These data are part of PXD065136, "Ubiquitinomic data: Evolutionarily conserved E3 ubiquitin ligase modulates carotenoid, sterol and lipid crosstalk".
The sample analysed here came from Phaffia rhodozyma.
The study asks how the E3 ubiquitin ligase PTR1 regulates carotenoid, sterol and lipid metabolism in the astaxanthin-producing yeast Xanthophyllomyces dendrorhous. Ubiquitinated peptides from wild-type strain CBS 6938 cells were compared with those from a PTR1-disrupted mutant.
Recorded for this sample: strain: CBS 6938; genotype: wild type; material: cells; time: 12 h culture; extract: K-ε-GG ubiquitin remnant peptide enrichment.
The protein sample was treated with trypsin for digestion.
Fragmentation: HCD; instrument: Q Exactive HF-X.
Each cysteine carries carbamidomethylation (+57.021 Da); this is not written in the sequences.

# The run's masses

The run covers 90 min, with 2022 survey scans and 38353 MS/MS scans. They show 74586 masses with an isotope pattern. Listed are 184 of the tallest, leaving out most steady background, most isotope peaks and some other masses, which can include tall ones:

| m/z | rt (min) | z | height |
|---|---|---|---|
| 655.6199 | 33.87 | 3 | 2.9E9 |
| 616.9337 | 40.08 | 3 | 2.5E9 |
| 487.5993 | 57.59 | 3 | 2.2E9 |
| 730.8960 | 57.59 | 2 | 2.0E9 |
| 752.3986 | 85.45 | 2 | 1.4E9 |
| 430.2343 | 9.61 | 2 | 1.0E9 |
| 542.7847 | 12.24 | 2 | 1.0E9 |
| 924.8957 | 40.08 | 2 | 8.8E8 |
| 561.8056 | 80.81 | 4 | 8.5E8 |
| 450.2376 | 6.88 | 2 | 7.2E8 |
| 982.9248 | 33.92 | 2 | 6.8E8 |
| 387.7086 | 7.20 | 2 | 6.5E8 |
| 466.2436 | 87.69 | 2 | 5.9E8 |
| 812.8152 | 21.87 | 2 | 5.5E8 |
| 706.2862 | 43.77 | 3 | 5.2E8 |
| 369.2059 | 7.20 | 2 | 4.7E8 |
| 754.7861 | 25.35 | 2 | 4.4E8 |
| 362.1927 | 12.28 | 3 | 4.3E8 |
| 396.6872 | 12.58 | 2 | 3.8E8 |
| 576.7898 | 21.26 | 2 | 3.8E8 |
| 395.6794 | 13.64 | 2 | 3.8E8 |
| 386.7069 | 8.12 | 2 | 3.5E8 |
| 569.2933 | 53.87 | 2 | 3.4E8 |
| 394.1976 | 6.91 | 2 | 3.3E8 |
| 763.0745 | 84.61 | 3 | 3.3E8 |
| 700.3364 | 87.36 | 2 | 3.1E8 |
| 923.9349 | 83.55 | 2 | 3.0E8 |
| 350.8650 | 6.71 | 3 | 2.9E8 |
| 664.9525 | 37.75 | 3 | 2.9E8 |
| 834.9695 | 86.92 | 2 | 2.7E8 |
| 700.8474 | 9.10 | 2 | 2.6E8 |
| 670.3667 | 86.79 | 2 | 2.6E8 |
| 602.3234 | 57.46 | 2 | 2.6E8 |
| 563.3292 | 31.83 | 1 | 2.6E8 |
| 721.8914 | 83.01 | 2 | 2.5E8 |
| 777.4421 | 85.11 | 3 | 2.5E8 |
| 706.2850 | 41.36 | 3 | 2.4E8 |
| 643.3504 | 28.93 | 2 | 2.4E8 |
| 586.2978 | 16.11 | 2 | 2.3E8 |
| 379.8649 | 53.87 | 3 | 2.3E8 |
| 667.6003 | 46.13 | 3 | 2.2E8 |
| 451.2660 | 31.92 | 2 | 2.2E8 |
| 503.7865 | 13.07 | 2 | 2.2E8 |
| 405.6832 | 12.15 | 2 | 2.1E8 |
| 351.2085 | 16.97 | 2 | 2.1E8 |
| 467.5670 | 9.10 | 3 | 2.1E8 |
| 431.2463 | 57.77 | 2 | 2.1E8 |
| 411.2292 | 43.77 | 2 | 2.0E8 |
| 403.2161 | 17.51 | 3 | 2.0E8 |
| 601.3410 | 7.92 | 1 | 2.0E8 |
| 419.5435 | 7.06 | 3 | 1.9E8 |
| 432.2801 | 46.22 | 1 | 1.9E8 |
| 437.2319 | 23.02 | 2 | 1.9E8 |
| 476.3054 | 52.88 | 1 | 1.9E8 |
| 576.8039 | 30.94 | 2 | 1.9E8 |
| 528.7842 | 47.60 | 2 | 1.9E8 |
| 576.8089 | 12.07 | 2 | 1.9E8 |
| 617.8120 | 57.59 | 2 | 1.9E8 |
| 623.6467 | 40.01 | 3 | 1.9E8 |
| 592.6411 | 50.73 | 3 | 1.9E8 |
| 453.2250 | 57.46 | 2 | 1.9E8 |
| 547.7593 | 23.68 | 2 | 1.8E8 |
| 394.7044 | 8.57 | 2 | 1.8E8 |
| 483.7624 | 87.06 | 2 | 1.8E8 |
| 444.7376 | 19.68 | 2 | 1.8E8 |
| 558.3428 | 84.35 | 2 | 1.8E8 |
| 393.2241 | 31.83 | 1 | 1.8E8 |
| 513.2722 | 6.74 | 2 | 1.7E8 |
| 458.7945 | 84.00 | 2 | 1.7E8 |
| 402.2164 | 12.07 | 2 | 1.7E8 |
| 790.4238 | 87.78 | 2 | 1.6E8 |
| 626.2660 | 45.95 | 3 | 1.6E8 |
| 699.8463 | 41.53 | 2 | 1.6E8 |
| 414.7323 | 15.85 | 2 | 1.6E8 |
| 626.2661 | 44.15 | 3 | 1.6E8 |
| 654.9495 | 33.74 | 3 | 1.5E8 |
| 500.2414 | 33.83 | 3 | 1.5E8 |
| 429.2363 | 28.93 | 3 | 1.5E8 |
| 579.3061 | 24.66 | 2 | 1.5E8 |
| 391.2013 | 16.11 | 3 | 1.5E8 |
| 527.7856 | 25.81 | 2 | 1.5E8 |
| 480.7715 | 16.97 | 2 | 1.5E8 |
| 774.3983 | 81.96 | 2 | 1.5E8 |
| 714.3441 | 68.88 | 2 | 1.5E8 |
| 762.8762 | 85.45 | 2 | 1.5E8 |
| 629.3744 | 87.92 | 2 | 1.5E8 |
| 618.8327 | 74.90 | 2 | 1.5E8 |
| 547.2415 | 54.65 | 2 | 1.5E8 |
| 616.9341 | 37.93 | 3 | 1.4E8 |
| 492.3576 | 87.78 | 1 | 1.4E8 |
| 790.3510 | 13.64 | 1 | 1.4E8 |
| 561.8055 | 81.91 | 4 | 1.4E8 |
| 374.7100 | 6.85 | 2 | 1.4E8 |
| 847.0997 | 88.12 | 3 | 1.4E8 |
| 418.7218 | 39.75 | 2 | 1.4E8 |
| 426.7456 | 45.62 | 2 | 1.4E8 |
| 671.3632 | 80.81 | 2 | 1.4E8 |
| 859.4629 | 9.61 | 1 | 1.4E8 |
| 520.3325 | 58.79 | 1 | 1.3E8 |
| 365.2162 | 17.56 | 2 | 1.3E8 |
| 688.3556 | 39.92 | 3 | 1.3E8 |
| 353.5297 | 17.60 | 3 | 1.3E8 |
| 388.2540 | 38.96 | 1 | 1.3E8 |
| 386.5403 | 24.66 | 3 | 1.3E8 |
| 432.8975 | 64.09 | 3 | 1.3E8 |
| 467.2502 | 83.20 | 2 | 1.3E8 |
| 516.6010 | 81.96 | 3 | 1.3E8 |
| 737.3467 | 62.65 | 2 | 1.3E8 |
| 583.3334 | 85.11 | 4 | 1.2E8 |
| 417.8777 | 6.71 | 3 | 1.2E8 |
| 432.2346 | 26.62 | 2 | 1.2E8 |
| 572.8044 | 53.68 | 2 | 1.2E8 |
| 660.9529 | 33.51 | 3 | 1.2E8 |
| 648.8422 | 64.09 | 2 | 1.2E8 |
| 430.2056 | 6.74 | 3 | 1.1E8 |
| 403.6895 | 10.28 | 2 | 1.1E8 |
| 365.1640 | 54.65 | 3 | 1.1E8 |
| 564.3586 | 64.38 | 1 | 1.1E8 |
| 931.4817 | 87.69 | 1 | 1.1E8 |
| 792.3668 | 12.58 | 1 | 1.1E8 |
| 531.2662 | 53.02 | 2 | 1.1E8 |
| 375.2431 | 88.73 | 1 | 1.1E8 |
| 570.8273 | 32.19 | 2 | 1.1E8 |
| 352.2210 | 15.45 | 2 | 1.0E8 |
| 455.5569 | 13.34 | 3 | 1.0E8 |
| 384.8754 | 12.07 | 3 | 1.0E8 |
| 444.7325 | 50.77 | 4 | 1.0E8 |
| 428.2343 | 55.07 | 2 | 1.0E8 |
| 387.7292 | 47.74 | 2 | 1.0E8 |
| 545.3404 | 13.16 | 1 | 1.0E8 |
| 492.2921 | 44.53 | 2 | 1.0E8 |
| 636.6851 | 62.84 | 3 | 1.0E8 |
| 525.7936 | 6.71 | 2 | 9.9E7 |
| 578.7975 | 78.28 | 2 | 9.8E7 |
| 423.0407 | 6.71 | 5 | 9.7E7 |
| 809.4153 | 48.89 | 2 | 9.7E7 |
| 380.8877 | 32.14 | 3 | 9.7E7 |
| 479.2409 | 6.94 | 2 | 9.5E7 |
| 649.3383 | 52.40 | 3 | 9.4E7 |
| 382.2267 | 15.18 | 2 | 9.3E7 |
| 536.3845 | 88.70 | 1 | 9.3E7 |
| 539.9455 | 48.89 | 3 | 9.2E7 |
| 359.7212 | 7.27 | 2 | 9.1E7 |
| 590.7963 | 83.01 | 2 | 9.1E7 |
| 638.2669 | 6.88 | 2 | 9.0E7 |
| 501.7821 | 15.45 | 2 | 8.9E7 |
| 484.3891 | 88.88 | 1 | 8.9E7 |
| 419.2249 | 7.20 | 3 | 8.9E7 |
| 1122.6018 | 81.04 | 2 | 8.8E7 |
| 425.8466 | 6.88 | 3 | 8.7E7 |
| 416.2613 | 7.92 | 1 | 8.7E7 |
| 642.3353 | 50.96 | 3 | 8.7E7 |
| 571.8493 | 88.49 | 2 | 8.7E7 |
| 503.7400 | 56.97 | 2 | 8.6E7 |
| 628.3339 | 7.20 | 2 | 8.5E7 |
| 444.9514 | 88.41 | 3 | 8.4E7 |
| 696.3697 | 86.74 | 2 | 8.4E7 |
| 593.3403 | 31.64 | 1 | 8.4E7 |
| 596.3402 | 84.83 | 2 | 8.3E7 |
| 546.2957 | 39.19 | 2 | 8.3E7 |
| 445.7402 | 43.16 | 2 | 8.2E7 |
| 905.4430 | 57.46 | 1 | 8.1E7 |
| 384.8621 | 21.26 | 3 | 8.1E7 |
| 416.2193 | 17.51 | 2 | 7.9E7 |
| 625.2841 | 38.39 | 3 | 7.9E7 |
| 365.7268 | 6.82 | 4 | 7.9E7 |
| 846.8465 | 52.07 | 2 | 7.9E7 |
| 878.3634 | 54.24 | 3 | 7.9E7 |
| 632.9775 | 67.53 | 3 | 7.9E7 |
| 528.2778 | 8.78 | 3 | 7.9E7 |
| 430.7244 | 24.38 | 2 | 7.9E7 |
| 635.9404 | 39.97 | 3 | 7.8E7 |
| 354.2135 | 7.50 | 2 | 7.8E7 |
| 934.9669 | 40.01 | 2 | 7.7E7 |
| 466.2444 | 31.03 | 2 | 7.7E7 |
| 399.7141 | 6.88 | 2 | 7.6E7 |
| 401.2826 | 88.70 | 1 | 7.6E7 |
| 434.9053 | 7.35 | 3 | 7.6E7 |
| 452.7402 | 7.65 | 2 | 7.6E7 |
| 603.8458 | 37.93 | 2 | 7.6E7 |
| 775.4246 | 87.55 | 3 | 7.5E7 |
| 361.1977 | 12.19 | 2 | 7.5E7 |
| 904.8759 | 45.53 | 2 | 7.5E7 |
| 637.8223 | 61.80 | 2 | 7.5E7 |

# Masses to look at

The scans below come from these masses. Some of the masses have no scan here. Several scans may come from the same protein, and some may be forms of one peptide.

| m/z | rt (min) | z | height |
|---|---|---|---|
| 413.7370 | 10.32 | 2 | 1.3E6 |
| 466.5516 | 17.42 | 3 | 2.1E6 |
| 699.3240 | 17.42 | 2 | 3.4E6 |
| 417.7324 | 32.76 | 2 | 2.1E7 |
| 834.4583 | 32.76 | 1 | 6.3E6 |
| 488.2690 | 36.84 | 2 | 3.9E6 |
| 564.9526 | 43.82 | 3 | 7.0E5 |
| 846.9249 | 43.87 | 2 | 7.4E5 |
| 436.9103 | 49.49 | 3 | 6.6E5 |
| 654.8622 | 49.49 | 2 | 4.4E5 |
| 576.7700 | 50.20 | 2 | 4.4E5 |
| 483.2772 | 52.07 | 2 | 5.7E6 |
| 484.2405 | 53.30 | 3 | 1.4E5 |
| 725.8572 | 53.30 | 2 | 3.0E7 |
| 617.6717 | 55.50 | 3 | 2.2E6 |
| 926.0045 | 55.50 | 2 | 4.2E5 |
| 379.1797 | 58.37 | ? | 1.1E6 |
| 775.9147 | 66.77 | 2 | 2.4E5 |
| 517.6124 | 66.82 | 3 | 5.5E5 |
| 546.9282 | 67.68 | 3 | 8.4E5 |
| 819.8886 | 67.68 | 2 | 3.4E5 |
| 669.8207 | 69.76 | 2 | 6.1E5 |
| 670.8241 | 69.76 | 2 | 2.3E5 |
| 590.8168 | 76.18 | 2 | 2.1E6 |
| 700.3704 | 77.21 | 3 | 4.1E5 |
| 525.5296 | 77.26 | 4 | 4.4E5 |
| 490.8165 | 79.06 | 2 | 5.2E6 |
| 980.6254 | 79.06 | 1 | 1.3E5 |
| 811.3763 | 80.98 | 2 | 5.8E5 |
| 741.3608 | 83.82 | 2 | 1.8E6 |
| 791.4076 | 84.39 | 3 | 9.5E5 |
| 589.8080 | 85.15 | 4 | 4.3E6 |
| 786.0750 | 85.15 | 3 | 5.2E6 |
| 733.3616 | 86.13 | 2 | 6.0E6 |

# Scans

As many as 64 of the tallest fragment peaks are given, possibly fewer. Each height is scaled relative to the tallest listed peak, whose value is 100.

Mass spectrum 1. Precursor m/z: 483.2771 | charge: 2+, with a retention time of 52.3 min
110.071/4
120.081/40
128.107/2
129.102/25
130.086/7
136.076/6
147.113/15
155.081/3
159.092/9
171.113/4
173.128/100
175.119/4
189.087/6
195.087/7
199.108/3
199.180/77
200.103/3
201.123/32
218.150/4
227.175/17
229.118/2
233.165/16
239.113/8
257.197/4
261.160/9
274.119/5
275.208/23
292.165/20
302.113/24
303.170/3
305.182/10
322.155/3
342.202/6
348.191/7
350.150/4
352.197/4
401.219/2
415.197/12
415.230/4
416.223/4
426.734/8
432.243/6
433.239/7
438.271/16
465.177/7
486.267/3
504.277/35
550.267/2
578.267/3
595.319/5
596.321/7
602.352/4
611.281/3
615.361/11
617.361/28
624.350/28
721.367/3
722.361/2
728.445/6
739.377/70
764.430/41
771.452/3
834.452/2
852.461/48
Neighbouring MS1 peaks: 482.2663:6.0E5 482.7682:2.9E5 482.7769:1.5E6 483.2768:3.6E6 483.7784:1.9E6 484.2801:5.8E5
Possible peptides:
  ILDWYKK | 0.99
Source protein: Transaldolase (A0A0F7SQE1, Phaffia rhodozyma)
Assigned peaks:
a2 199.180
y5 739.377
y6 852.461
y4 624.350
y1-H2O 129.102
y2 275.208
b2 227.175
y3 438.271
y1 147.113
int LDW 415.197
imm W 159.092
y6++ 426.734
y1-NH3 130.086
int DWY 465.177
b3 342.202
imm Y 136.076
y2-H2O 257.197
y5-H2O 721.367
y6-H2O 834.452
b6-H2O++ 401.219

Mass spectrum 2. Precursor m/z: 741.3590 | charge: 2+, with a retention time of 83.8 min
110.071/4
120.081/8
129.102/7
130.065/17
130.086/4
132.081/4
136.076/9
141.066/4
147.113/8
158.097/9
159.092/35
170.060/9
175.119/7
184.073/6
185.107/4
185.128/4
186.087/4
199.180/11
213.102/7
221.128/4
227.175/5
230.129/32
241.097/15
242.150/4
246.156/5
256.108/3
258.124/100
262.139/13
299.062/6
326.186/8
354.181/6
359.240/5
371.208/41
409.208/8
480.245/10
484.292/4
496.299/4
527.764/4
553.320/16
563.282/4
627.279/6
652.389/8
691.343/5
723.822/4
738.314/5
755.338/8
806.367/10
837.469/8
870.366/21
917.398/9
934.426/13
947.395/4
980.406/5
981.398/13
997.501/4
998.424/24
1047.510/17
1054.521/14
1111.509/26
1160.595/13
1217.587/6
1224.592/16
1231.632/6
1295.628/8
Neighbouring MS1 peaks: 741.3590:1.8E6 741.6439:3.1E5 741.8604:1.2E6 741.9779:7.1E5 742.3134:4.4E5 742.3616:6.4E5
Possible peptides:
  WALLQDQM(+15.99)AFDK | 0.99
Source protein: Transaldolase (A0A0F7SQE1, Phaffia rhodozyma)
Assigned peaks:
b2 258.124
b3 371.208
imm W 159.092
a2 230.129
y9 1111.509
y8 998.424
y7 870.366
y9-CH4SO 1047.510
y10 1224.592
y2 262.139
y10-CH4SO 1160.595
y8-CH4SO 934.426
y8-NH3 981.398
int LL-CO 199.180
y7-CH4SO 806.367
y4 480.245
y3 409.208
y6 755.338
y1 147.113
y11 1295.628
imm F 120.081
y1-H2O 129.102
y5 627.279
y11-CH4SO 1231.632
int LL 227.175
y6-CH4SO 691.343
y8-H2O 980.406
y6-NH3 738.314
int AL 185.128
int LQ 242.150
y5-CH4SO 563.282
b4 484.292
y1-NH3 130.086

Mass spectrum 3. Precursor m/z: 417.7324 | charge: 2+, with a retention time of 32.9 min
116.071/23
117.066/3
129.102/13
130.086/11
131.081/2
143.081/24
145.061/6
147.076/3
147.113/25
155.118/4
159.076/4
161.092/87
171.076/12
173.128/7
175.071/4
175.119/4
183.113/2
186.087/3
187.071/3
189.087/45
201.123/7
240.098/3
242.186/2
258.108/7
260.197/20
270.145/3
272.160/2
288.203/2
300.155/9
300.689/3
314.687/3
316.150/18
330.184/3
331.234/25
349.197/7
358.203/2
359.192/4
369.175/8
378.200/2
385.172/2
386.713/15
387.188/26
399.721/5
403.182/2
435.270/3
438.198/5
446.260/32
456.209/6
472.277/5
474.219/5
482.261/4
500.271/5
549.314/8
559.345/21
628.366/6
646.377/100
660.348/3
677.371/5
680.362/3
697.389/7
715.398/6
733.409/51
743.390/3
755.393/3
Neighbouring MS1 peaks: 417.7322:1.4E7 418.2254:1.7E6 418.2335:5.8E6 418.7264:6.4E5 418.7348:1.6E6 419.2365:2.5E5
Possible peptides:
  TSSLDALK | 0.99
Source protein: Transaldolase (A0A0F7SQE1, Phaffia rhodozyma)
Assigned peaks:
y6 646.377
a2 161.092
y7 733.409
b2 189.087
y4 446.260
int SLDA 387.188
y1 147.113
y3 331.234
y5 559.345
y2 260.197
int SLD 316.150
y1-H2O 129.102
b2-H2O 171.076
y1-NH3 130.086
int LDA 300.155
int SL 201.123
int SL-CO 173.128
b3-H2O 258.108
y7-H2O 715.398
y6-H2O 628.366
int DA-CO 159.076
int SS 175.071
int DA 187.071
y6-H2O++ 314.687
int SS-CO 147.076
int SL-H2O 183.113
int SSLD 403.182
y2-H2O 242.186
y7-H2O++ 358.203

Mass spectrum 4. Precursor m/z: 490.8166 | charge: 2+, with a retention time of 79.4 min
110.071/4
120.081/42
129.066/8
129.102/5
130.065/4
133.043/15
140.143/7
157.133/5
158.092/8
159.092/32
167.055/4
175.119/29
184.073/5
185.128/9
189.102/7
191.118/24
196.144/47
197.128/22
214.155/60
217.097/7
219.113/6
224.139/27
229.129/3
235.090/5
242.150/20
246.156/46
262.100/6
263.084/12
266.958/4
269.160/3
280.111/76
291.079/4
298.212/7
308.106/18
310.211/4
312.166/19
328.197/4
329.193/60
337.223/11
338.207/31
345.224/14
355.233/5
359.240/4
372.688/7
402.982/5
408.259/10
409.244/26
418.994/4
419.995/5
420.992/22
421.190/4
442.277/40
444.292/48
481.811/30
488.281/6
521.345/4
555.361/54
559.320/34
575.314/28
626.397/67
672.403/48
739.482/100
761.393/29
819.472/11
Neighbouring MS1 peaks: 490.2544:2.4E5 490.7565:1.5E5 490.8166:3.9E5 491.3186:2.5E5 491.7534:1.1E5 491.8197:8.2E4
Possible peptides:
  QILALIPGR | 0.99
Source protein: Transaldolase (A0A0F7SQE1, Phaffia rhodozyma)
Assigned peaks:
y7 739.482
y6 626.397
y3 329.193
a2 214.155
y5 555.361
y4 442.277
b3-NH3 338.207
p-H2O++ 481.811
y1 175.119
b2-H2O 224.139
b4-NH3 409.244
b2 242.150
y3-NH3 312.166
b3-H2O 337.223
b4-H2O 408.259
int LA 185.128
y1-NH3 158.092
int ILA 298.212
int LA-CO 157.133
b3 355.233
b5-H2O 521.345
Looks chimeric with: CFLDVGLR (2+), giving b2 308.106, y3 345.224, b3 421.190, y4 444.292, y5 559.320, y6 672.403, y7 819.472

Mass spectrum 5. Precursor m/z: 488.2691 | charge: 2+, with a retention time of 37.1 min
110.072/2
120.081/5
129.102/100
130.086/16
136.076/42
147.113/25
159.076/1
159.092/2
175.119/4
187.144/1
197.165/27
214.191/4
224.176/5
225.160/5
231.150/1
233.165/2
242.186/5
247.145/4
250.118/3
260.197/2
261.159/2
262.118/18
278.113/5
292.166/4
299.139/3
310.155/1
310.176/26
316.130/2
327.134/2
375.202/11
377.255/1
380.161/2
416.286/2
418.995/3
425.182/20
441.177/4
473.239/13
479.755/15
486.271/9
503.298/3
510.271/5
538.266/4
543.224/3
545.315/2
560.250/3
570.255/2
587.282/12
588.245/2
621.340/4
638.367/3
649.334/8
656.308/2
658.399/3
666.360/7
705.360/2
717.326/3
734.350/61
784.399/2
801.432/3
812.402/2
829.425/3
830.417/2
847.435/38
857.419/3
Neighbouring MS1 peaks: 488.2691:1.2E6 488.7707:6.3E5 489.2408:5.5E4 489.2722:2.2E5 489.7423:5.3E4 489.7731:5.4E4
Possible peptides:
  KIFNYYK | 0.99
Source protein: Transaldolase (A0A0F7SQE1, Phaffia rhodozyma)
Assigned peaks:
y1-H2O 129.102
y5 734.350
imm Y 136.076
y6 847.435
y2 310.176
y1 147.113
int FNY 425.182
int FN 262.118
y1-NH3 130.086
p-NH3++ 479.755
y3 473.239
y4 587.282
int IFN 375.202
b4-NH3 486.271
b5-NH3 649.334
b5 666.360
b2-NH3 225.160
imm F 120.081
int NY 278.113
b2 242.186
b2-H2O 224.176
a2 214.191
int IFNY 538.266
y2-H2O 292.166
int NYY 441.177
int NY-CO 250.118
a6 801.432
b6 829.425
a5 638.367
y5-NH3 717.326
int YY-CO 299.139
b4 503.298
int FNYY 588.245
int IF 261.159
y4-NH3 570.255
b6-NH3 812.402
int IF-CO 233.165
int YY 327.134

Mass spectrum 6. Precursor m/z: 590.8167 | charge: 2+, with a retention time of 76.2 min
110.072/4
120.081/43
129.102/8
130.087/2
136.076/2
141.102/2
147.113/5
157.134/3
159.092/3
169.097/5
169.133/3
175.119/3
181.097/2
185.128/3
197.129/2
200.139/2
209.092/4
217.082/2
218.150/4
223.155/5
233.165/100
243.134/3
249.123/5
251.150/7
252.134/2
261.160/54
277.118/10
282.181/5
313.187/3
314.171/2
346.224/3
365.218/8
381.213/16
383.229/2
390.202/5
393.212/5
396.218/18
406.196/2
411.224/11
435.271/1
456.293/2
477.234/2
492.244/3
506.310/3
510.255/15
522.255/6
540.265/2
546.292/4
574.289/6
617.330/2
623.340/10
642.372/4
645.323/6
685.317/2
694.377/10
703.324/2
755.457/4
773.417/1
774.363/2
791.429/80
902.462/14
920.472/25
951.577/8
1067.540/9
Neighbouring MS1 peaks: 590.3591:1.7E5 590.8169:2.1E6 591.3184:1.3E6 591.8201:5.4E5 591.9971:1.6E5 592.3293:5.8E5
Possible peptides:
  LFEPALEYAK | 0.99
Source protein: Transaldolase (A0A0F7SQE1, Phaffia rhodozyma)
Assigned peaks:
a2 233.165
y7 791.429
b2 261.160
imm F 120.081
y8 920.472
y7++ 396.218
y3 381.213
y4 510.255
y8-H2O 902.462
int EPAL 411.224
y6 694.377
y5 623.340
int FE 277.118
y9 1067.540
y1-H2O 129.102
int PALEY 574.289
int PALEYA 645.323
b3 390.202
int FE-CO 249.123
int PA 169.097
int PAL 282.181
y1 147.113
y2 218.150
int LE 243.134
int AL 185.128
y4-H2O 492.244
int AL-CO 157.134
y1-NH3 130.087
int PA-CO 141.102
int LEY 406.196
imm Y 136.076
int ALE 314.171
int ALEY 477.234
y2-H2O 200.139
y7-H2O 773.417
Looks chimeric with: HLIAAPSKPVLWIAPR (3+), giving y1 175.119, b2 251.150, b4 435.271, y4 456.293, b5 506.310, y5 642.372, y6 755.457, y8 951.577

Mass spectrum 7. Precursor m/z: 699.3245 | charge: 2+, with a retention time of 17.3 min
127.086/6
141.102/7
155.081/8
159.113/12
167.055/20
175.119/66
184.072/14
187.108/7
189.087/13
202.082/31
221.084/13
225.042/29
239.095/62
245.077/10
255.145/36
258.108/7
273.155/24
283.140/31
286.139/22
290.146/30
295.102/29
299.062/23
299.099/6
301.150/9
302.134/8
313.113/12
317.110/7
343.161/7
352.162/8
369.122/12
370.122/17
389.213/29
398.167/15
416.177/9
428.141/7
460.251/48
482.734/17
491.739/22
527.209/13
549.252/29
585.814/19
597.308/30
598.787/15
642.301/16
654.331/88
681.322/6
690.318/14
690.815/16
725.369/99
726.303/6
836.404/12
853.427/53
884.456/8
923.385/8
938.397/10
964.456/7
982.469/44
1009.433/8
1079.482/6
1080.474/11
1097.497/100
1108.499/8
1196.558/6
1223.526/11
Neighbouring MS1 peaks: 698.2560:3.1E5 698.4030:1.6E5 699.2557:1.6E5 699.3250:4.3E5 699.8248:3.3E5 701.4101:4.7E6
Possible peptides:
  GGSVDEQAGHAVDR | 0.99
Source protein: Transaldolase (A0A0F7SQE1, Phaffia rhodozyma)
Assigned peaks:
y10 1097.497
y7 725.369
y6 654.331
y1 175.119
y8 853.427
y4 460.251
y9 982.469
b3 202.082
b4-H2O 283.140
y2 290.146
y5 597.308
y3 389.213
y10++ 549.252
a4 273.155
y9++ 491.739
int AVD 286.139
y9-H2O++ 482.734
y12++ 642.301
p-NH3++ 690.815
b5-H2O 398.167
y11++ 598.787
p-H2O++ 690.318
b3-H2O 184.072
b6-H2O 527.209
y8-NH3 836.404
int SV-CO 159.113
y10-NH3 1080.474
b13 1223.526
b10 938.397
int DE 245.077
b5 416.177
b4 301.150
b12 1108.499
b11 1009.433
int SVD 302.134
int EQ 258.108
y9-H2O 964.456
int SV 187.108
y11 1196.558
b8-H2O 726.303
y10-H2O 1079.482

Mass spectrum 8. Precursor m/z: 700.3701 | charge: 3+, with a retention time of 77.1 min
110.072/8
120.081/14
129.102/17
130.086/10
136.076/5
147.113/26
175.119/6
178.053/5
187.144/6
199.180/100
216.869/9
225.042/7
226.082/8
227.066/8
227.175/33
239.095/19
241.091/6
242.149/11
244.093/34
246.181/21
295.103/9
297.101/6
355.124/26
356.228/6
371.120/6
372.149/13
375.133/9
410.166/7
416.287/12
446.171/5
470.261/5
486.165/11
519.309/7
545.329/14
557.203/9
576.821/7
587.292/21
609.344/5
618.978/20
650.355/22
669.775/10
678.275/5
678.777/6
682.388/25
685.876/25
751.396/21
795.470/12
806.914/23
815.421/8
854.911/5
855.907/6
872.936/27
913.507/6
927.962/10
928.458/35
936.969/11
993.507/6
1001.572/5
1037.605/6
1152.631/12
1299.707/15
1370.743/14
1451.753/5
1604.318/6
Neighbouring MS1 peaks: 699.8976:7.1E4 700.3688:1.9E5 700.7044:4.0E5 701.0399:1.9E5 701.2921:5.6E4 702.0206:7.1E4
Possible peptides:
  LLQDQMAFDK(+114.04)LHEGIVK | 0.99
Source protein: Transaldolase (A0A0F7SQE1, Phaffia rhodozyma)
Assigned peaks:
a2 199.180
y15-NH3++ 928.458
int QD 244.093
b2 227.175
y14++ 872.936
y1 147.113
y6 682.388
y11++ 685.876
y13-NH3++ 806.914
y10++ 650.355
y2 246.181
y12++ 751.396
y1-H2O 129.102
y10 1299.707
y5 545.329
y11 1370.743
imm F 120.081
int QDQ 372.149
y9 1152.631
y7 795.470
y4 416.287
y15++ 936.969
int LQ 242.149
y1-NH3 130.086
y15-H2O++ 927.962
int DQM 375.133
y13++ 815.421
imm H 110.072
y9++ 576.821
y8++ 519.309
y8 1037.605
int K(+114.04)L 356.228
y16++ 993.507
int DQMA 446.171
b4 470.261

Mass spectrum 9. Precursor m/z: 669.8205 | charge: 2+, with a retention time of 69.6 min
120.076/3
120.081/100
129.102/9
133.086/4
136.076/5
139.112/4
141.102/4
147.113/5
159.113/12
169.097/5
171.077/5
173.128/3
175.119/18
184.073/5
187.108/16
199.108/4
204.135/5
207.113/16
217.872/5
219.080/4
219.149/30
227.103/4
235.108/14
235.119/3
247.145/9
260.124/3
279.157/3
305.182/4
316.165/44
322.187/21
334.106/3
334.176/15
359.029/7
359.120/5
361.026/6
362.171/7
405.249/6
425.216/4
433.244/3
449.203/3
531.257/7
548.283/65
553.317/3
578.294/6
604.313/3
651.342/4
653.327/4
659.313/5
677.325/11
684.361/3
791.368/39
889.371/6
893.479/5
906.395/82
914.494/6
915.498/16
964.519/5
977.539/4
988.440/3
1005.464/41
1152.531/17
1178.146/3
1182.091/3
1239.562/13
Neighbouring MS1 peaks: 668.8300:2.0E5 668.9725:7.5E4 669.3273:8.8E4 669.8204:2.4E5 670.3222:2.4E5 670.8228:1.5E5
Possible peptides:
  VSFVDNEPEFR | 0.99
Source protein: Transaldolase (A0A0F7SQE1, Phaffia rhodozyma)
Assigned peaks:
imm F 120.081
y7 906.395
y4 548.283
b3-H2O 316.165
y8 1005.464
int FV-CO 219.149
y2 322.187
y1 175.119
y9 1152.531
b2 187.108
int SF-CO 207.113
b3 334.176
int SF 235.108
y10 1239.562
a2 159.113
y5 677.325
int FV 247.145
y4-NH3 531.257
int FVD 362.171
a4 405.249
y7-NH3 889.371
int DNE 359.120
y5-H2O 659.313
b2-H2O 169.097
int EP 227.103
int EP-CO 199.108
int SFVD 449.203
y8-NH3 988.440
b4 433.244

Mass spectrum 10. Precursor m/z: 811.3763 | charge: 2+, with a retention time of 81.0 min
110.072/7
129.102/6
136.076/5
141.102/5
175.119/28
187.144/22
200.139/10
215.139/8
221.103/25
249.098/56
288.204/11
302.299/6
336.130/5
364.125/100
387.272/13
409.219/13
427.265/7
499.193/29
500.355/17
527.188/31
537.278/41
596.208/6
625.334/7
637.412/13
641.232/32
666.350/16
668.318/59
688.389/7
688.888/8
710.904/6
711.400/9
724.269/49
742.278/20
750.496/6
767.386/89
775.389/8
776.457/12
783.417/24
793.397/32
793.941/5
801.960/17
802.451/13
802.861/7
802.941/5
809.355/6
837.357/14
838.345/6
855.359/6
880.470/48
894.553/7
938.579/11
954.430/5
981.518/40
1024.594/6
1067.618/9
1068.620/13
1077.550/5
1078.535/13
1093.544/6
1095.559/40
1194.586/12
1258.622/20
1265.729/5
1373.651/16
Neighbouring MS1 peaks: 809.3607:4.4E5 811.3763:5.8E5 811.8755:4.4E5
Possible peptides:
  (-17.03)-QHDYNTIVMGASFR | 0.99
Source protein: Transaldolase (A0A0F7SQE1, Phaffia rhodozyma)
Assigned peaks:
b3 364.125
y7 767.386
y6 668.318
b2 249.098
b6-H2O 724.269
y8 880.470
y5 537.278
y9 981.518
y10 1095.559
b5 641.232
b4 527.188
a4 499.193
y1 175.119
a2 221.103
int TI-CO 187.144
y11 1258.622
b6 742.278
y12 1373.651
b7-H2O 837.357
y3 409.219
y10-NH3 1078.535
int TI 215.139
p-NH3++ 802.861
imm H 110.072
b7 855.359
b8 954.430
a3 336.130
y10-H2O 1077.550
imm Y 136.076

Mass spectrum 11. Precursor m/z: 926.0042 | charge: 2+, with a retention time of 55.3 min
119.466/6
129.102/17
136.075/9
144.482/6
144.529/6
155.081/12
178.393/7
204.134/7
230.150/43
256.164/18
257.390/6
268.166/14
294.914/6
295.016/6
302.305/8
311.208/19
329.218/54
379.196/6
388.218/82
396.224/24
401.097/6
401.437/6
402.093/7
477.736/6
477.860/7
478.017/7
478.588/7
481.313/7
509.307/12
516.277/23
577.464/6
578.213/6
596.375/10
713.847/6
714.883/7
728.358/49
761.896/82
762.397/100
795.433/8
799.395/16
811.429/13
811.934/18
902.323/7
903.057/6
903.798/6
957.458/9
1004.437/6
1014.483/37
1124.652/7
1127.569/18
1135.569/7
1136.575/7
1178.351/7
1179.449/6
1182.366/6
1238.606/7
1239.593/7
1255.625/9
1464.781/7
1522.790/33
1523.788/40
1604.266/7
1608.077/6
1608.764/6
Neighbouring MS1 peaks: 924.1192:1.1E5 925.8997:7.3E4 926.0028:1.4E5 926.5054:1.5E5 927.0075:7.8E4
Possible peptides:
  TKVPGIQLGSAAPDGAPSGK | 0.99
Source protein: Uncharacterized protein family, glycosyl hydrolase catalytic domain (A0A0F7SV63, Phaffia rhodozyma)
Assigned peaks:
y17++ M+1 762.397
y4 388.218
y17++ 761.896
b3 329.218
y8 728.358
b2 230.150
y17 M+1 1523.788
y12 1014.483
y17 1522.790
int PGIQ 396.224
y6 516.277
b3-H2O 311.208
y13 1127.569
y18++ M+1 811.934
y1-H2O 129.102
y9 799.395
int PGI 268.166
y18++ 811.429
int PG 155.081
int PGIQL 509.307
b6 596.375
y14 1255.625
y11 957.458
y2 204.134
y14-NH3 1238.606

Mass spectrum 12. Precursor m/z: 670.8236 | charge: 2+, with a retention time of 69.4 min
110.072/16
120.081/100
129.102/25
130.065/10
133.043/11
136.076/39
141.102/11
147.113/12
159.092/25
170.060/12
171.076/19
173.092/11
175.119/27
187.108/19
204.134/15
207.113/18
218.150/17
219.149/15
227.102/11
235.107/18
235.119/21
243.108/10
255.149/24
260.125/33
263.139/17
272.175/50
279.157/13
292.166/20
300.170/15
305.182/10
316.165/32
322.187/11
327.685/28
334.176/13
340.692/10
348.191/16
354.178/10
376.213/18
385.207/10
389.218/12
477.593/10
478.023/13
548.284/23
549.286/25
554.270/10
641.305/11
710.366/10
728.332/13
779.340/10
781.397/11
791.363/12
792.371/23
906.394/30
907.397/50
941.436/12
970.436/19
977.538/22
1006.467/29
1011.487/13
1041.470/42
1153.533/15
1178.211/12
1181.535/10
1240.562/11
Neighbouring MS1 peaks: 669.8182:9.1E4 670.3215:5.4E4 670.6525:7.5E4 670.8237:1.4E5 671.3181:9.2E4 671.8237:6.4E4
Possible peptides:
  VSFVDNEPEFR via the M+2 peak | 0.99
Source protein: Transaldolase (A0A0F7SQE1, Phaffia rhodozyma)
Assigned peaks:
imm F 120.081
y7 M+1 907.397
b3-H2O 316.165
y7 906.394
y1 175.119
y4 M+1 549.286
y4 548.284
b7 M+1 792.371
b2 187.108
b3 334.176
b7 791.363
y2 322.187

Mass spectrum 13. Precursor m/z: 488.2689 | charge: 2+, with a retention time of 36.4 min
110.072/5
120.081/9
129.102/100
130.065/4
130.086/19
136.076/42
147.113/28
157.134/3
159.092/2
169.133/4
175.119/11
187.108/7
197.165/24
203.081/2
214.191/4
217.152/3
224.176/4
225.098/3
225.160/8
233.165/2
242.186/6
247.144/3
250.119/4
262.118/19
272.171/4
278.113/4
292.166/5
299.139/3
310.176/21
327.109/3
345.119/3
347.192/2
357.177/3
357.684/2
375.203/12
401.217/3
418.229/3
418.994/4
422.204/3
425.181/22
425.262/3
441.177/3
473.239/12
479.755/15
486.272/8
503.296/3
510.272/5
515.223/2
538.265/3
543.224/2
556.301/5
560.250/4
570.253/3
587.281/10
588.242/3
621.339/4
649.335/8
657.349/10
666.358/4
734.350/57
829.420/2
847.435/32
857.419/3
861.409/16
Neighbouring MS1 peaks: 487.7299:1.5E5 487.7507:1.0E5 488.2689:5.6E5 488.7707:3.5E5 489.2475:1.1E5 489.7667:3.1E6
Same precursor as scan 5. Shared peaks include scan 5's b5, b6, y1, y2, y3, y4, y5 and y6.
Possible peptides:
  KIFNYYK | 0.99
Source protein: Transaldolase (A0A0F7SQE1, Phaffia rhodozyma)
Assigned peaks:
y1-H2O 129.102
y5 734.350
imm Y 136.076
y6 847.435
y1 147.113
int FNY 425.181
y2 310.176
int FN 262.118
y1-NH3 130.086
p-NH3++ 479.755
int IFN 375.203
y3 473.239
y4 587.281
imm F 120.081
b5-NH3 649.335
b4-NH3 486.272
b2-NH3 225.160
b2 242.186
y2-H2O 292.166
int NY-CO 250.119
b5 666.358
a2 214.191
int NY 278.113
b2-H2O 224.176
b4 503.296
int FNYY 588.242
int IFNY 538.265
y4-NH3 570.253
int NYY 441.177
b6 829.420

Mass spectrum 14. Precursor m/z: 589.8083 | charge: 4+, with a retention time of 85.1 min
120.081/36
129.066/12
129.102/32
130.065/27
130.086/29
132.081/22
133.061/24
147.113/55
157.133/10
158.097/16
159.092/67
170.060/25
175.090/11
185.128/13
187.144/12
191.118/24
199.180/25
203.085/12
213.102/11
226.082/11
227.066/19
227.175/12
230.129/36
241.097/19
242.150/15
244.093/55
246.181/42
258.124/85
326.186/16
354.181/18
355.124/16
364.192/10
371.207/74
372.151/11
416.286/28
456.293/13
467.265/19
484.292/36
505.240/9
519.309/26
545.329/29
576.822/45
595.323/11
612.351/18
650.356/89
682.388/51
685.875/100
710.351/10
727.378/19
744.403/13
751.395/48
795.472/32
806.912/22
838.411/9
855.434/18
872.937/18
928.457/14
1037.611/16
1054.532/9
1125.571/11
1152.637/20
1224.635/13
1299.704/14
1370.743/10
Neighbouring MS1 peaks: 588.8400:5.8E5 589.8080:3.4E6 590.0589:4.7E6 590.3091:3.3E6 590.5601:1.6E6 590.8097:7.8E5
Relative to scan 8, this peptide measures about 257.12 Da heavier. The peaks in common include scan 8's y9, y9++, y10, y10++, y11, y11++, y12++ and y14++. Moved by the same mass: that scan's b2 to 484.292 (b4 here), b4 to 727.378 (b6 here).
Possible peptides:
  WALLQDQMAFDK(+114.04)LHEGIVK | 0.99
Source protein: Transaldolase (A0A0F7SQE1, Phaffia rhodozyma)
Assigned peaks:
y11++ 685.875
y10++ 650.356
b2 258.124
b3 371.207
imm W 159.092
y1 147.113
int QD 244.093
y6 682.388
y12++ 751.395
y9++ 576.822
y2 246.181
a2 230.129
b4 484.292
imm F 120.081
y1-H2O 129.102
y7 795.472
y1-NH3 130.086
y5 545.329
y4 416.286
y8++ 519.309
int LL-CO 199.180
y13-NH3++ 806.912
y9 1152.637
b6 727.378
b5 612.351
y14++ 872.937
b7 855.434
y8 1037.611
int LQ 242.150
y10 1299.704
y15-NH3++ 928.457
a4 456.293
int AL 185.128
int MA 203.085
int LL 227.175
b5-NH3 595.323
int QDQ 372.151
int MA-CO 175.090
b6-NH3 710.351
int AL-CO 157.133
y11 1370.743
b7-NH3 838.411
int FDK(+114.04) 505.240

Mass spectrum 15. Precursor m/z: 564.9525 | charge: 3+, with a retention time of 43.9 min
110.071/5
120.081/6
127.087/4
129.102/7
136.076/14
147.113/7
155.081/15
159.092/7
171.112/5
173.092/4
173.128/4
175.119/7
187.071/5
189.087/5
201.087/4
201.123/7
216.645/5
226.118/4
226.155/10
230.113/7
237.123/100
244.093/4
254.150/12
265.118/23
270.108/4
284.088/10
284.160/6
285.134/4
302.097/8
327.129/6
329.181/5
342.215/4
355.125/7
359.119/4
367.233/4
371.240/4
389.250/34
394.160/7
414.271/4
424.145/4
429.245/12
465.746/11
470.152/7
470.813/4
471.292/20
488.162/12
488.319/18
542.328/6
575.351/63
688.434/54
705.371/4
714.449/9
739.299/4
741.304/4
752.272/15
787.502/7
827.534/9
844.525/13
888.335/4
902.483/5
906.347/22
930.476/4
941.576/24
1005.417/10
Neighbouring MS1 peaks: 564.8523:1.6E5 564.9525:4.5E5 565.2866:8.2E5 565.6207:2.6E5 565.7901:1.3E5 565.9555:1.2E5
Possible peptides:
  TYEGDADPGVISVK(+114.04)K | 0.99
Source protein: Transaldolase (A0A0F7SQE1, Phaffia rhodozyma)
Assigned peaks:
a2 237.123
y4 575.351
y5 688.434
y2 389.250
y8 941.576
b2 265.118
b9 906.347
y8++ 471.292
y3 488.319
b7 752.272
int PG 155.081
imm Y 136.076
y7 844.525
int SVK(+114.04) 429.245
int PGV 254.150
b10 1005.417
int EGD-H2O 284.088
int EGD 302.097
int IS 201.123
y1-H2O 129.102
y6 787.502
y1 147.113
b3 394.160
int ISVK(+114.04) 542.328
int EG 187.071
int GDA 244.093
int PGVI 367.233
b9-H2O 888.335
int VK(+114.04) 342.215
y2-H2O 371.240
int GDAD 359.119
int IS-CO 173.128
int DPG 270.108
int PG-CO 127.087

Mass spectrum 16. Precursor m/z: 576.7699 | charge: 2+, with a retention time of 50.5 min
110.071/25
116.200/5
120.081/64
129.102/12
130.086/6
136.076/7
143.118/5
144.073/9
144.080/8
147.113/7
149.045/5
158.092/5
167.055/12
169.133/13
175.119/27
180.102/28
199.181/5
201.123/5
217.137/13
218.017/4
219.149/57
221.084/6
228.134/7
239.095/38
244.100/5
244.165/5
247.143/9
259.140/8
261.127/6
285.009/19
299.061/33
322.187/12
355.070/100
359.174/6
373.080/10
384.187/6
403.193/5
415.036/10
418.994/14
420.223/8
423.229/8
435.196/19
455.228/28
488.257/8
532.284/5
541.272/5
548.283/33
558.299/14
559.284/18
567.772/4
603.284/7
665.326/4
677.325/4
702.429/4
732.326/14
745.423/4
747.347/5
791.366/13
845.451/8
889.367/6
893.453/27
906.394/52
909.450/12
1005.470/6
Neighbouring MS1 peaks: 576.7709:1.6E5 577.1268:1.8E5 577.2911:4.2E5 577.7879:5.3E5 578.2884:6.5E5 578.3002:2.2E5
Relative to scan 9, this peptide measures about 186.10 Da lighter. Shared peaks include that scan's y1, y2, y4, y5, y7 and y8. Moved by the same mass: scan 9's b4 to 247.143 (b2 here).
Possible peptides:
  FVDNEPEFR | 0.99
Source protein: Transaldolase (A0A0F7SQE1, Phaffia rhodozyma)
Assigned peaks:
imm F 120.081
a2 219.149
y7 906.394
y4 548.283
y1 175.119
y6 791.366
y2 322.187
b2 247.143
y7-NH3 889.367
y8 1005.470
y1-NH3 158.092
y5 677.325

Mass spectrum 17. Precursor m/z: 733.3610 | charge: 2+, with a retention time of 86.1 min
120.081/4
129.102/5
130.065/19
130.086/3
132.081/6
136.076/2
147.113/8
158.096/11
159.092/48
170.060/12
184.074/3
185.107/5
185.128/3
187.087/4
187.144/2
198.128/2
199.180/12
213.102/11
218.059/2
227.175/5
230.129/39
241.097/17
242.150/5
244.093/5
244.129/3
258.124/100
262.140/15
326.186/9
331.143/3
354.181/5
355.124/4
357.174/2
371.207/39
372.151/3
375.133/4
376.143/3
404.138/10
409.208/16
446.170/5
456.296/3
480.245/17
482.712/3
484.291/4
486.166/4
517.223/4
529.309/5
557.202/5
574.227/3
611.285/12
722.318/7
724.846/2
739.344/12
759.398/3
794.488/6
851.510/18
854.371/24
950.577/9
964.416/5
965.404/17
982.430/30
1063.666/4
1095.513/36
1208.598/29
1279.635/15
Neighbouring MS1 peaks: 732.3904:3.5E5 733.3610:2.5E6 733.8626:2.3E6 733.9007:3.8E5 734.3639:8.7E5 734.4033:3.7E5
Relative to scan 2, the neutral mass is about 16.00 Da lighter. Recurring here: scan 2's b2, b3, b4, y1, y2, y3 and y4. Shifted by that mass: that scan's y5 to 611.285, y6 to 739.344, y7 to 854.371, y8 to 982.430, y9 to 1095.513.
Possible peptides:
  WALLQDQMAFDK | 0.99
Source protein: Transaldolase (A0A0F7SQE1, Phaffia rhodozyma)
Assigned peaks:
b2 258.124
imm W 159.092
a2 230.129
b3 371.207
y9 1095.513
y8 982.430
y10 1208.598
y7 854.371
y4 480.245
y8-NH3 965.404
y3 409.208
y11 1279.635
y2 262.140
y5 611.285
y6 739.344
int LL-CO 199.180
y1 147.113
y6-NH3 722.318
y1-H2O 129.102
y8-H2O 964.416
int QD 244.093
int DQMA 446.170
int LQ 242.150
int LL 227.175
imm F 120.081
int DQM 375.133
b4 484.291
int QDQ 372.151
a4 456.296
int AL 185.128
y1-NH3 130.086
y2-H2O 244.129
int QMA 331.143
y8-H2O++ 482.712
int LQD 357.174
p-NH3++ 724.846

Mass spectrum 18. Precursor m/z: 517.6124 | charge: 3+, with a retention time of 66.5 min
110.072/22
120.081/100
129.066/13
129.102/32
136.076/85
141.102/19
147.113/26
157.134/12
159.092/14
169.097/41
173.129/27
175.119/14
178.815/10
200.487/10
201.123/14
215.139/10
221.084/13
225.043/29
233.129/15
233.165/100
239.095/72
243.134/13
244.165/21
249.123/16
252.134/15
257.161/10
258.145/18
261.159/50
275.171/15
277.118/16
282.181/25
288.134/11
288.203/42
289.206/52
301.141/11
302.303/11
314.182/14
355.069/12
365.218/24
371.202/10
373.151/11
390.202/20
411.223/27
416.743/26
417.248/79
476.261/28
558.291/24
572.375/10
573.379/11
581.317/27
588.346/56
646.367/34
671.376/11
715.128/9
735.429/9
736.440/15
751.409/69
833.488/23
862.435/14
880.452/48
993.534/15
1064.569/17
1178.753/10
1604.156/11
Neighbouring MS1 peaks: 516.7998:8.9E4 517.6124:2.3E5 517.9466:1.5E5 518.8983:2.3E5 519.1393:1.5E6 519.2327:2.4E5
Compared with scan 6, the neutral mass is about 370.20 Da heavier. Shared peaks include that scan's b2, b3 and y1. Shifted by that mass: that scan's y2 to 588.346 (y4 here), y3 to 751.409 (y5 here), y4 to 880.452 (y6 here), y5 to 993.534 (y7 here), y6 to 1064.569 (y8 here).
Possible peptides:
  LFEPALEYAK(+114.04)QK | 0.99
Source protein: Transaldolase (A0A0F7SQE1, Phaffia rhodozyma)
Assigned peaks:
imm F 120.081
a2 233.165
imm Y 136.076
y5 751.409
y4 588.346
b2 261.159
y6 880.452
int PA 169.097
y1-H2O 129.102
int EPAL 411.223
y9++ 581.317
y1 147.113
int PAL 282.181
b5 558.291
b3 390.202
int PA-CO 141.102
y2-NH3 258.145
y8 1064.569
int FE 277.118
int FE-CO 249.123
y2 275.171
y7 993.534
y6-H2O 862.435
int AK(+114.04) 314.182
int LE 243.134
b6 671.376
int K(+114.04)Q 371.202
int LE-CO 215.139
y2-H2O 257.161

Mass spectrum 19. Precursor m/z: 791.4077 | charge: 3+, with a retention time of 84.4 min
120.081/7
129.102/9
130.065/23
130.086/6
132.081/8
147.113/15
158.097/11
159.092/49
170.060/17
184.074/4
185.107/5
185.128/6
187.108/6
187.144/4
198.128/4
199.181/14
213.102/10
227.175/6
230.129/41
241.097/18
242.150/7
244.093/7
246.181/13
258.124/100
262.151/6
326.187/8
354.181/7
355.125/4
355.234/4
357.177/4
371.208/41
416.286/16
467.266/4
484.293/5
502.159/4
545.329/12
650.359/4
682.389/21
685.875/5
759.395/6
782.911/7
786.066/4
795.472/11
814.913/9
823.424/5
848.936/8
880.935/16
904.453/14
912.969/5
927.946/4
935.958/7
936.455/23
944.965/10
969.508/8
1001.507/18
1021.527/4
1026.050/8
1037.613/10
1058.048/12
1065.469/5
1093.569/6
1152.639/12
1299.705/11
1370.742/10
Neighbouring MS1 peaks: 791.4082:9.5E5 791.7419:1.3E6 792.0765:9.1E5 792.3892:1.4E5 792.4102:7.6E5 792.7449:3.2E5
Against scan 14, the neutral mass is about 16.00 Da heavier. Shared peaks include scan 14's y6, y7, y8, y9, y10, y10++, y11 and y11++. Shifted by that mass, divided by the ion's charge: that scan's y12++ to 759.395, y14++ to 880.935.
Possible peptides:
  WALLQDQM(+15.99)AFDK(+114.04)LHEGIVK | 0.99
Source protein: Transaldolase (A0A0F7SQE1, Phaffia rhodozyma)
Assigned peaks:
b2 258.124
imm W 159.092
a2 230.129
b3 371.208
y15-NH3++ 936.455
y6 682.389
y16++ 1001.507
y4 416.286
y14++ 880.935
y1 147.113
int LL-CO 199.181
y2 246.181
y5 545.329
y17++ 1058.048
y9 1152.639
y10 1299.705
y7 795.472
y8 1037.613
y11 1370.742
y15++ 944.965
y13-NH3++ 814.913
y1-H2O 129.102
y16-CH4SO++ 969.508
y14-CH4SO++ 848.936
y17-CH4SO++ 1026.050
int QD 244.093
int LQ 242.150
imm F 120.081
y15-H2O++ 935.958
int LL 227.175
y1-NH3 130.086
y18++ 1093.569
y12++ 759.395
int AL 185.128
y11++ 685.875
y15-CH4SO++ 912.969
b4 484.293
y13++ 823.424
int LQD 357.177
y10++ 650.359
int LLQ 355.234

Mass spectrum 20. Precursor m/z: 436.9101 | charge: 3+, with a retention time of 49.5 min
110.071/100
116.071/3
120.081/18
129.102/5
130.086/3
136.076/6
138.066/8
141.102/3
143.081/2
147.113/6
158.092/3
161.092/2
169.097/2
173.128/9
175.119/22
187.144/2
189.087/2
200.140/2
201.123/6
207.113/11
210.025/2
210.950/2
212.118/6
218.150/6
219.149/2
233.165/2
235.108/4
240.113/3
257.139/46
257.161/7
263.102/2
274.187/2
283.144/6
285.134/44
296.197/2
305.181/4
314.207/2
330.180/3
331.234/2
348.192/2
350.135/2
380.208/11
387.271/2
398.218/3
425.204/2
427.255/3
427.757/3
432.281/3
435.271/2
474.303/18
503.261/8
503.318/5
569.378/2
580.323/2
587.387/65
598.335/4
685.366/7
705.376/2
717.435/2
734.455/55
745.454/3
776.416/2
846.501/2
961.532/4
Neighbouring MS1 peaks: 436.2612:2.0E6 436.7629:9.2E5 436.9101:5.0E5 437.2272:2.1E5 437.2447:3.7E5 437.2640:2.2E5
Possible peptides:
  LSFDTK(+114.04)ATIAK | 0.90
Source protein: Transaldolase (A0A0F7SQE1, Phaffia rhodozyma)
Assigned peaks:
imm F 120.081
a2 173.128
b2 201.123
y2 218.150
y1 147.113
y5 503.318
y1-H2O 129.102
y8 961.532
y4 432.281
y1-NH3 130.086
b3-H2O 330.180
y6 745.454
y3-NH3 314.207
b3 348.192
y7 846.501
y2-H2O 200.140
y3 331.234
Looks chimeric with: HFLSIVR (2+), giving y1 175.119, y2 274.187, b2 285.134, y3 387.271, b3 398.218, y4 474.303, y5 587.387, b5 598.335, y6 734.455

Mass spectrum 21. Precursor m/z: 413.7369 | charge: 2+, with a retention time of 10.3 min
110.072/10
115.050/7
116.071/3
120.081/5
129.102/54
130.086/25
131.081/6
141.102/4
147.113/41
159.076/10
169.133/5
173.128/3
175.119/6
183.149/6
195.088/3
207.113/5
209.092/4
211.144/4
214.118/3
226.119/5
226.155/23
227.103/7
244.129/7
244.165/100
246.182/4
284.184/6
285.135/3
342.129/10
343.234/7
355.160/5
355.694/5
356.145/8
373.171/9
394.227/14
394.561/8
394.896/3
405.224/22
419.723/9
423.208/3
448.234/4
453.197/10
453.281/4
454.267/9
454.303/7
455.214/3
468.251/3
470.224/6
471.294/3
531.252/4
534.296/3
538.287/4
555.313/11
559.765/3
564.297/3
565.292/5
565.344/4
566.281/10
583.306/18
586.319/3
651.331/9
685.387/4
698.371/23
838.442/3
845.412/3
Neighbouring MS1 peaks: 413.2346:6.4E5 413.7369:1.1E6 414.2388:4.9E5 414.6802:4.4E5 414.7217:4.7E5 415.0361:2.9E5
Possible peptides:
  KDEPIPK | 0.99
Source protein: Transaldolase (A0A0F7SQE1, Phaffia rhodozyma)
Assigned peaks:
y2 244.165
y1-H2O 129.102
y1 147.113
y1-NH3 130.086
y6 698.371
y2-H2O 226.155
p-NH3++ 405.224
b5 583.306
a5 555.313
b5-NH3 566.281
int DEP 342.129
b4-NH3 453.197
b3 373.171
b3-NH3 356.145
y4 454.303
b2 244.129
b2-NH3 227.103
int PI-CO 183.149
b4 470.224
b2-H2O 226.119
b3-H2O 355.160
b5-H2O 565.292
int PI 211.144
int DEPI 455.214

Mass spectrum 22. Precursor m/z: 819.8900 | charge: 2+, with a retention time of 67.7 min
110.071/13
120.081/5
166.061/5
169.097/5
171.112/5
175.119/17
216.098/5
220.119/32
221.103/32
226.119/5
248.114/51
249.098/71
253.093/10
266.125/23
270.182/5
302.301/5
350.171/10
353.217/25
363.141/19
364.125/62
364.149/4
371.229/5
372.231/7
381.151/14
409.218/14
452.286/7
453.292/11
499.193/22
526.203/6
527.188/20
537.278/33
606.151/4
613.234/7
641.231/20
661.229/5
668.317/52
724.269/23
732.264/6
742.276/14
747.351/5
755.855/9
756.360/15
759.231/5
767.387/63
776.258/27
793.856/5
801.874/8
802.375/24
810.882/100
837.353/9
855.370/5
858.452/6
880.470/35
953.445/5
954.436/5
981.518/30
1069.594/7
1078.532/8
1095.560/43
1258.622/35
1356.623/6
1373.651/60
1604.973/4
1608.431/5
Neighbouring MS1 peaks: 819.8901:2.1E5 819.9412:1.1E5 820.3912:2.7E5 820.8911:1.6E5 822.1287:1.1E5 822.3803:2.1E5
Compared with scan 10, this peptide measures about 17.03 Da heavier. Recurring here: that scan's y5, y6, y7, y8, y9, y10, y11 and y12. Shifted by that mass: scan 10's b2 to 266.125, b3 to 381.151.
Possible peptides:
  QHDYNTIVMGASFR | 0.99
Source protein: Transaldolase (A0A0F7SQE1, Phaffia rhodozyma)
Assigned peaks:
p-H2O++ 810.882
b2-NH3 249.098
y7 767.387
b3-NH3 364.125
y12 1373.651
y6 668.317
b2-H2O 248.114
y10 1095.560
y8 880.470
y11 1258.622
y5 537.278
y9 981.518
b2 266.125
b4-NH3 527.188
b5-NH3 641.231
b3-H2O 363.141
y1 175.119
y13++ M+1 756.360
b3 381.151
b6-NH3 742.276
y3 409.218
imm H 110.071
int HD 253.093
y13++ 755.855
y10-NH3 1078.532
b4-H2O 526.203
y12-NH3 1356.623
b8-NH3 954.436
imm F 120.081
int NT 216.098
b8-H2O 953.445
y13-NH3++ 747.351

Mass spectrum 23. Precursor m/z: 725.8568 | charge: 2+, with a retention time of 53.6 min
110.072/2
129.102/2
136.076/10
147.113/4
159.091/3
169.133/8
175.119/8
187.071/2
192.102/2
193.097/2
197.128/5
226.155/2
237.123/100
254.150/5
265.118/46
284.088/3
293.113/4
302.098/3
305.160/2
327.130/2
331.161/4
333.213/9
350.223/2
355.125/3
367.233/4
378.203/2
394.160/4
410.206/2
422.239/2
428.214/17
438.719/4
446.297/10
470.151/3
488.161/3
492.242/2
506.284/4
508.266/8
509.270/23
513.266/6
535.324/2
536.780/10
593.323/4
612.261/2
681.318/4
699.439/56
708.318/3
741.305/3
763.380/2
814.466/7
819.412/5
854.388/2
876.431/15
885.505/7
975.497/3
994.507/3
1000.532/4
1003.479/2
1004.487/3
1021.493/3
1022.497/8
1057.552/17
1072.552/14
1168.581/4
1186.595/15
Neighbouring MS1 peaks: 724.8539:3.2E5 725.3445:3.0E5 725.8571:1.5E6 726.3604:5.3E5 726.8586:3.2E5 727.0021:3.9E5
Relative to scan 15, this peptide measures about 242.14 Da lighter. Recurring here: scan 15's b2, b3 and y1. Shifted by that mass, divided by the ion's charge: scan 15's y4 to 333.213 (y3 here), y5 to 446.297 (y4 here), y8 to 699.439 (y7 here), y8++ to 350.223 (y7++ here).
Possible peptides:
  TYEGDADPGVISVK | 0.99
Source protein: Transaldolase (A0A0F7SQE1, Phaffia rhodozyma)
Assigned peaks:
a2 237.123
y7 699.439
b2 265.118
y11 1057.552
y12 1186.595
y4 446.297
imm Y 136.076
y3 333.213
y8 814.466
y9 885.505
int PGV 254.150
b3 394.160
y1 147.113
int PGVI 367.233
int YE 293.113
y10 1000.532
y12-H2O 1168.581
int EGD 302.098
int EGD-H2O 284.088
y1-H2O 129.102
y7++ 350.223
int EG 187.071

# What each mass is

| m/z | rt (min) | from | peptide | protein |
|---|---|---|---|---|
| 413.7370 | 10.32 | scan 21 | KDEPIPK | Transaldolase (A0A0F7SQE1) |
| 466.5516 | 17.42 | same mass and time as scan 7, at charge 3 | GGSVDEQAGHAVDR | Transaldolase (A0A0F7SQE1) |
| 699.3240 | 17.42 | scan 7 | GGSVDEQAGHAVDR | Transaldolase (A0A0F7SQE1) |
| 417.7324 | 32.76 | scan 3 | TSSLDALK | Transaldolase (A0A0F7SQE1) |
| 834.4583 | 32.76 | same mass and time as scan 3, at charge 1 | TSSLDALK | Transaldolase (A0A0F7SQE1) |
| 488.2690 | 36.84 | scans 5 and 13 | KIFNYYK | Transaldolase (A0A0F7SQE1) |
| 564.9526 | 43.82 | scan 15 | TYEGDADPGVISVK(+114.04)K | Transaldolase (A0A0F7SQE1) |
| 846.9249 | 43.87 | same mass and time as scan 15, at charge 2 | TYEGDADPGVISVK(+114.04)K | Transaldolase (A0A0F7SQE1) |
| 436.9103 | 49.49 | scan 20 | LSFDTK(+114.04)ATIAK | Transaldolase (A0A0F7SQE1) |
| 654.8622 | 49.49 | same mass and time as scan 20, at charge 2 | LSFDTK(+114.04)ATIAK | Transaldolase (A0A0F7SQE1) |
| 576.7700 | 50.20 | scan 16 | FVDNEPEFR | Transaldolase (A0A0F7SQE1) |
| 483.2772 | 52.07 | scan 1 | ILDWYKK | Transaldolase (A0A0F7SQE1) |
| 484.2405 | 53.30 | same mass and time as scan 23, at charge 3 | TYEGDADPGVISVK | Transaldolase (A0A0F7SQE1) |
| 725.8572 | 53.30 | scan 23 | TYEGDADPGVISVK | Transaldolase (A0A0F7SQE1) |
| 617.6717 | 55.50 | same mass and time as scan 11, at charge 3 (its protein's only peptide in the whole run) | TKVPGIQLGSAAPDGAPSGK | Uncharacterized protein family, glycosyl hydrolase catalytic domain (A0A0F7SV63) (rests on one peptide) |
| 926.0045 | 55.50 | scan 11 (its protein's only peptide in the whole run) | TKVPGIQLGSAAPDGAPSGK | Uncharacterized protein family, glycosyl hydrolase catalytic domain (A0A0F7SV63) (rests on one peptide) |
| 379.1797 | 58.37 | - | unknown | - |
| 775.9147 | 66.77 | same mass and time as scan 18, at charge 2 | LFEPALEYAK(+114.04)QK | Transaldolase (A0A0F7SQE1) |
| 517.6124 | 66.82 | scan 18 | LFEPALEYAK(+114.04)QK | Transaldolase (A0A0F7SQE1) |
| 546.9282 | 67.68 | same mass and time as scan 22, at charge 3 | QHDYNTIVMGASFR | Transaldolase (A0A0F7SQE1) |
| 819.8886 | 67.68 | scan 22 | QHDYNTIVMGASFR | Transaldolase (A0A0F7SQE1) |
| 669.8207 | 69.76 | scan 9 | VSFVDNEPEFR | Transaldolase (A0A0F7SQE1) |
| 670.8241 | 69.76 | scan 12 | VSFVDNEPEFR via the M+2 peak | Transaldolase (A0A0F7SQE1) |
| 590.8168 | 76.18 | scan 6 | LFEPALEYAK | Transaldolase (A0A0F7SQE1) |
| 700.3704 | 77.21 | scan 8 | LLQDQMAFDK(+114.04)LHEGIVK | Transaldolase (A0A0F7SQE1) |
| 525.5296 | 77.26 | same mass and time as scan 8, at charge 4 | LLQDQMAFDK(+114.04)LHEGIVK | Transaldolase (A0A0F7SQE1) |
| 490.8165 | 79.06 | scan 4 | QILALIPGR | Transaldolase (A0A0F7SQE1) |
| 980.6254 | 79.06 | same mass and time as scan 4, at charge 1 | QILALIPGR | Transaldolase (A0A0F7SQE1) |
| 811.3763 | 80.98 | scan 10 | (-17.03)-QHDYNTIVMGASFR | Transaldolase (A0A0F7SQE1) |
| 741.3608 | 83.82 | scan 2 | WALLQDQM(+15.99)AFDK | Transaldolase (A0A0F7SQE1) |
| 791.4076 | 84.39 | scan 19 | WALLQDQM(+15.99)AFDK(+114.04)LHEGIVK | Transaldolase (A0A0F7SQE1) |
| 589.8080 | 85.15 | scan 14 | WALLQDQMAFDK(+114.04)LHEGIVK | Transaldolase (A0A0F7SQE1) |
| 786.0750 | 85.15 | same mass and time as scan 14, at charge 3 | WALLQDQMAFDK(+114.04)LHEGIVK | Transaldolase (A0A0F7SQE1) |
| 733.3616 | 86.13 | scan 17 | WALLQDQMAFDK | Transaldolase (A0A0F7SQE1) |

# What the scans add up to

- Scans 1, 2, 3, 4, 5, 6, 7, 8, 9, 10, 12, 13, 14, 15, 16, 17, 18, 19, 20, 21, 22 and 23: 17 peptides of Transaldolase (A0A0F7SQE1, Phaffia rhodozyma). These scans cover residues 2-9, 52-77, 85-93, 102-112, 184-190, 195-229 and 271-307 of its 324 residues.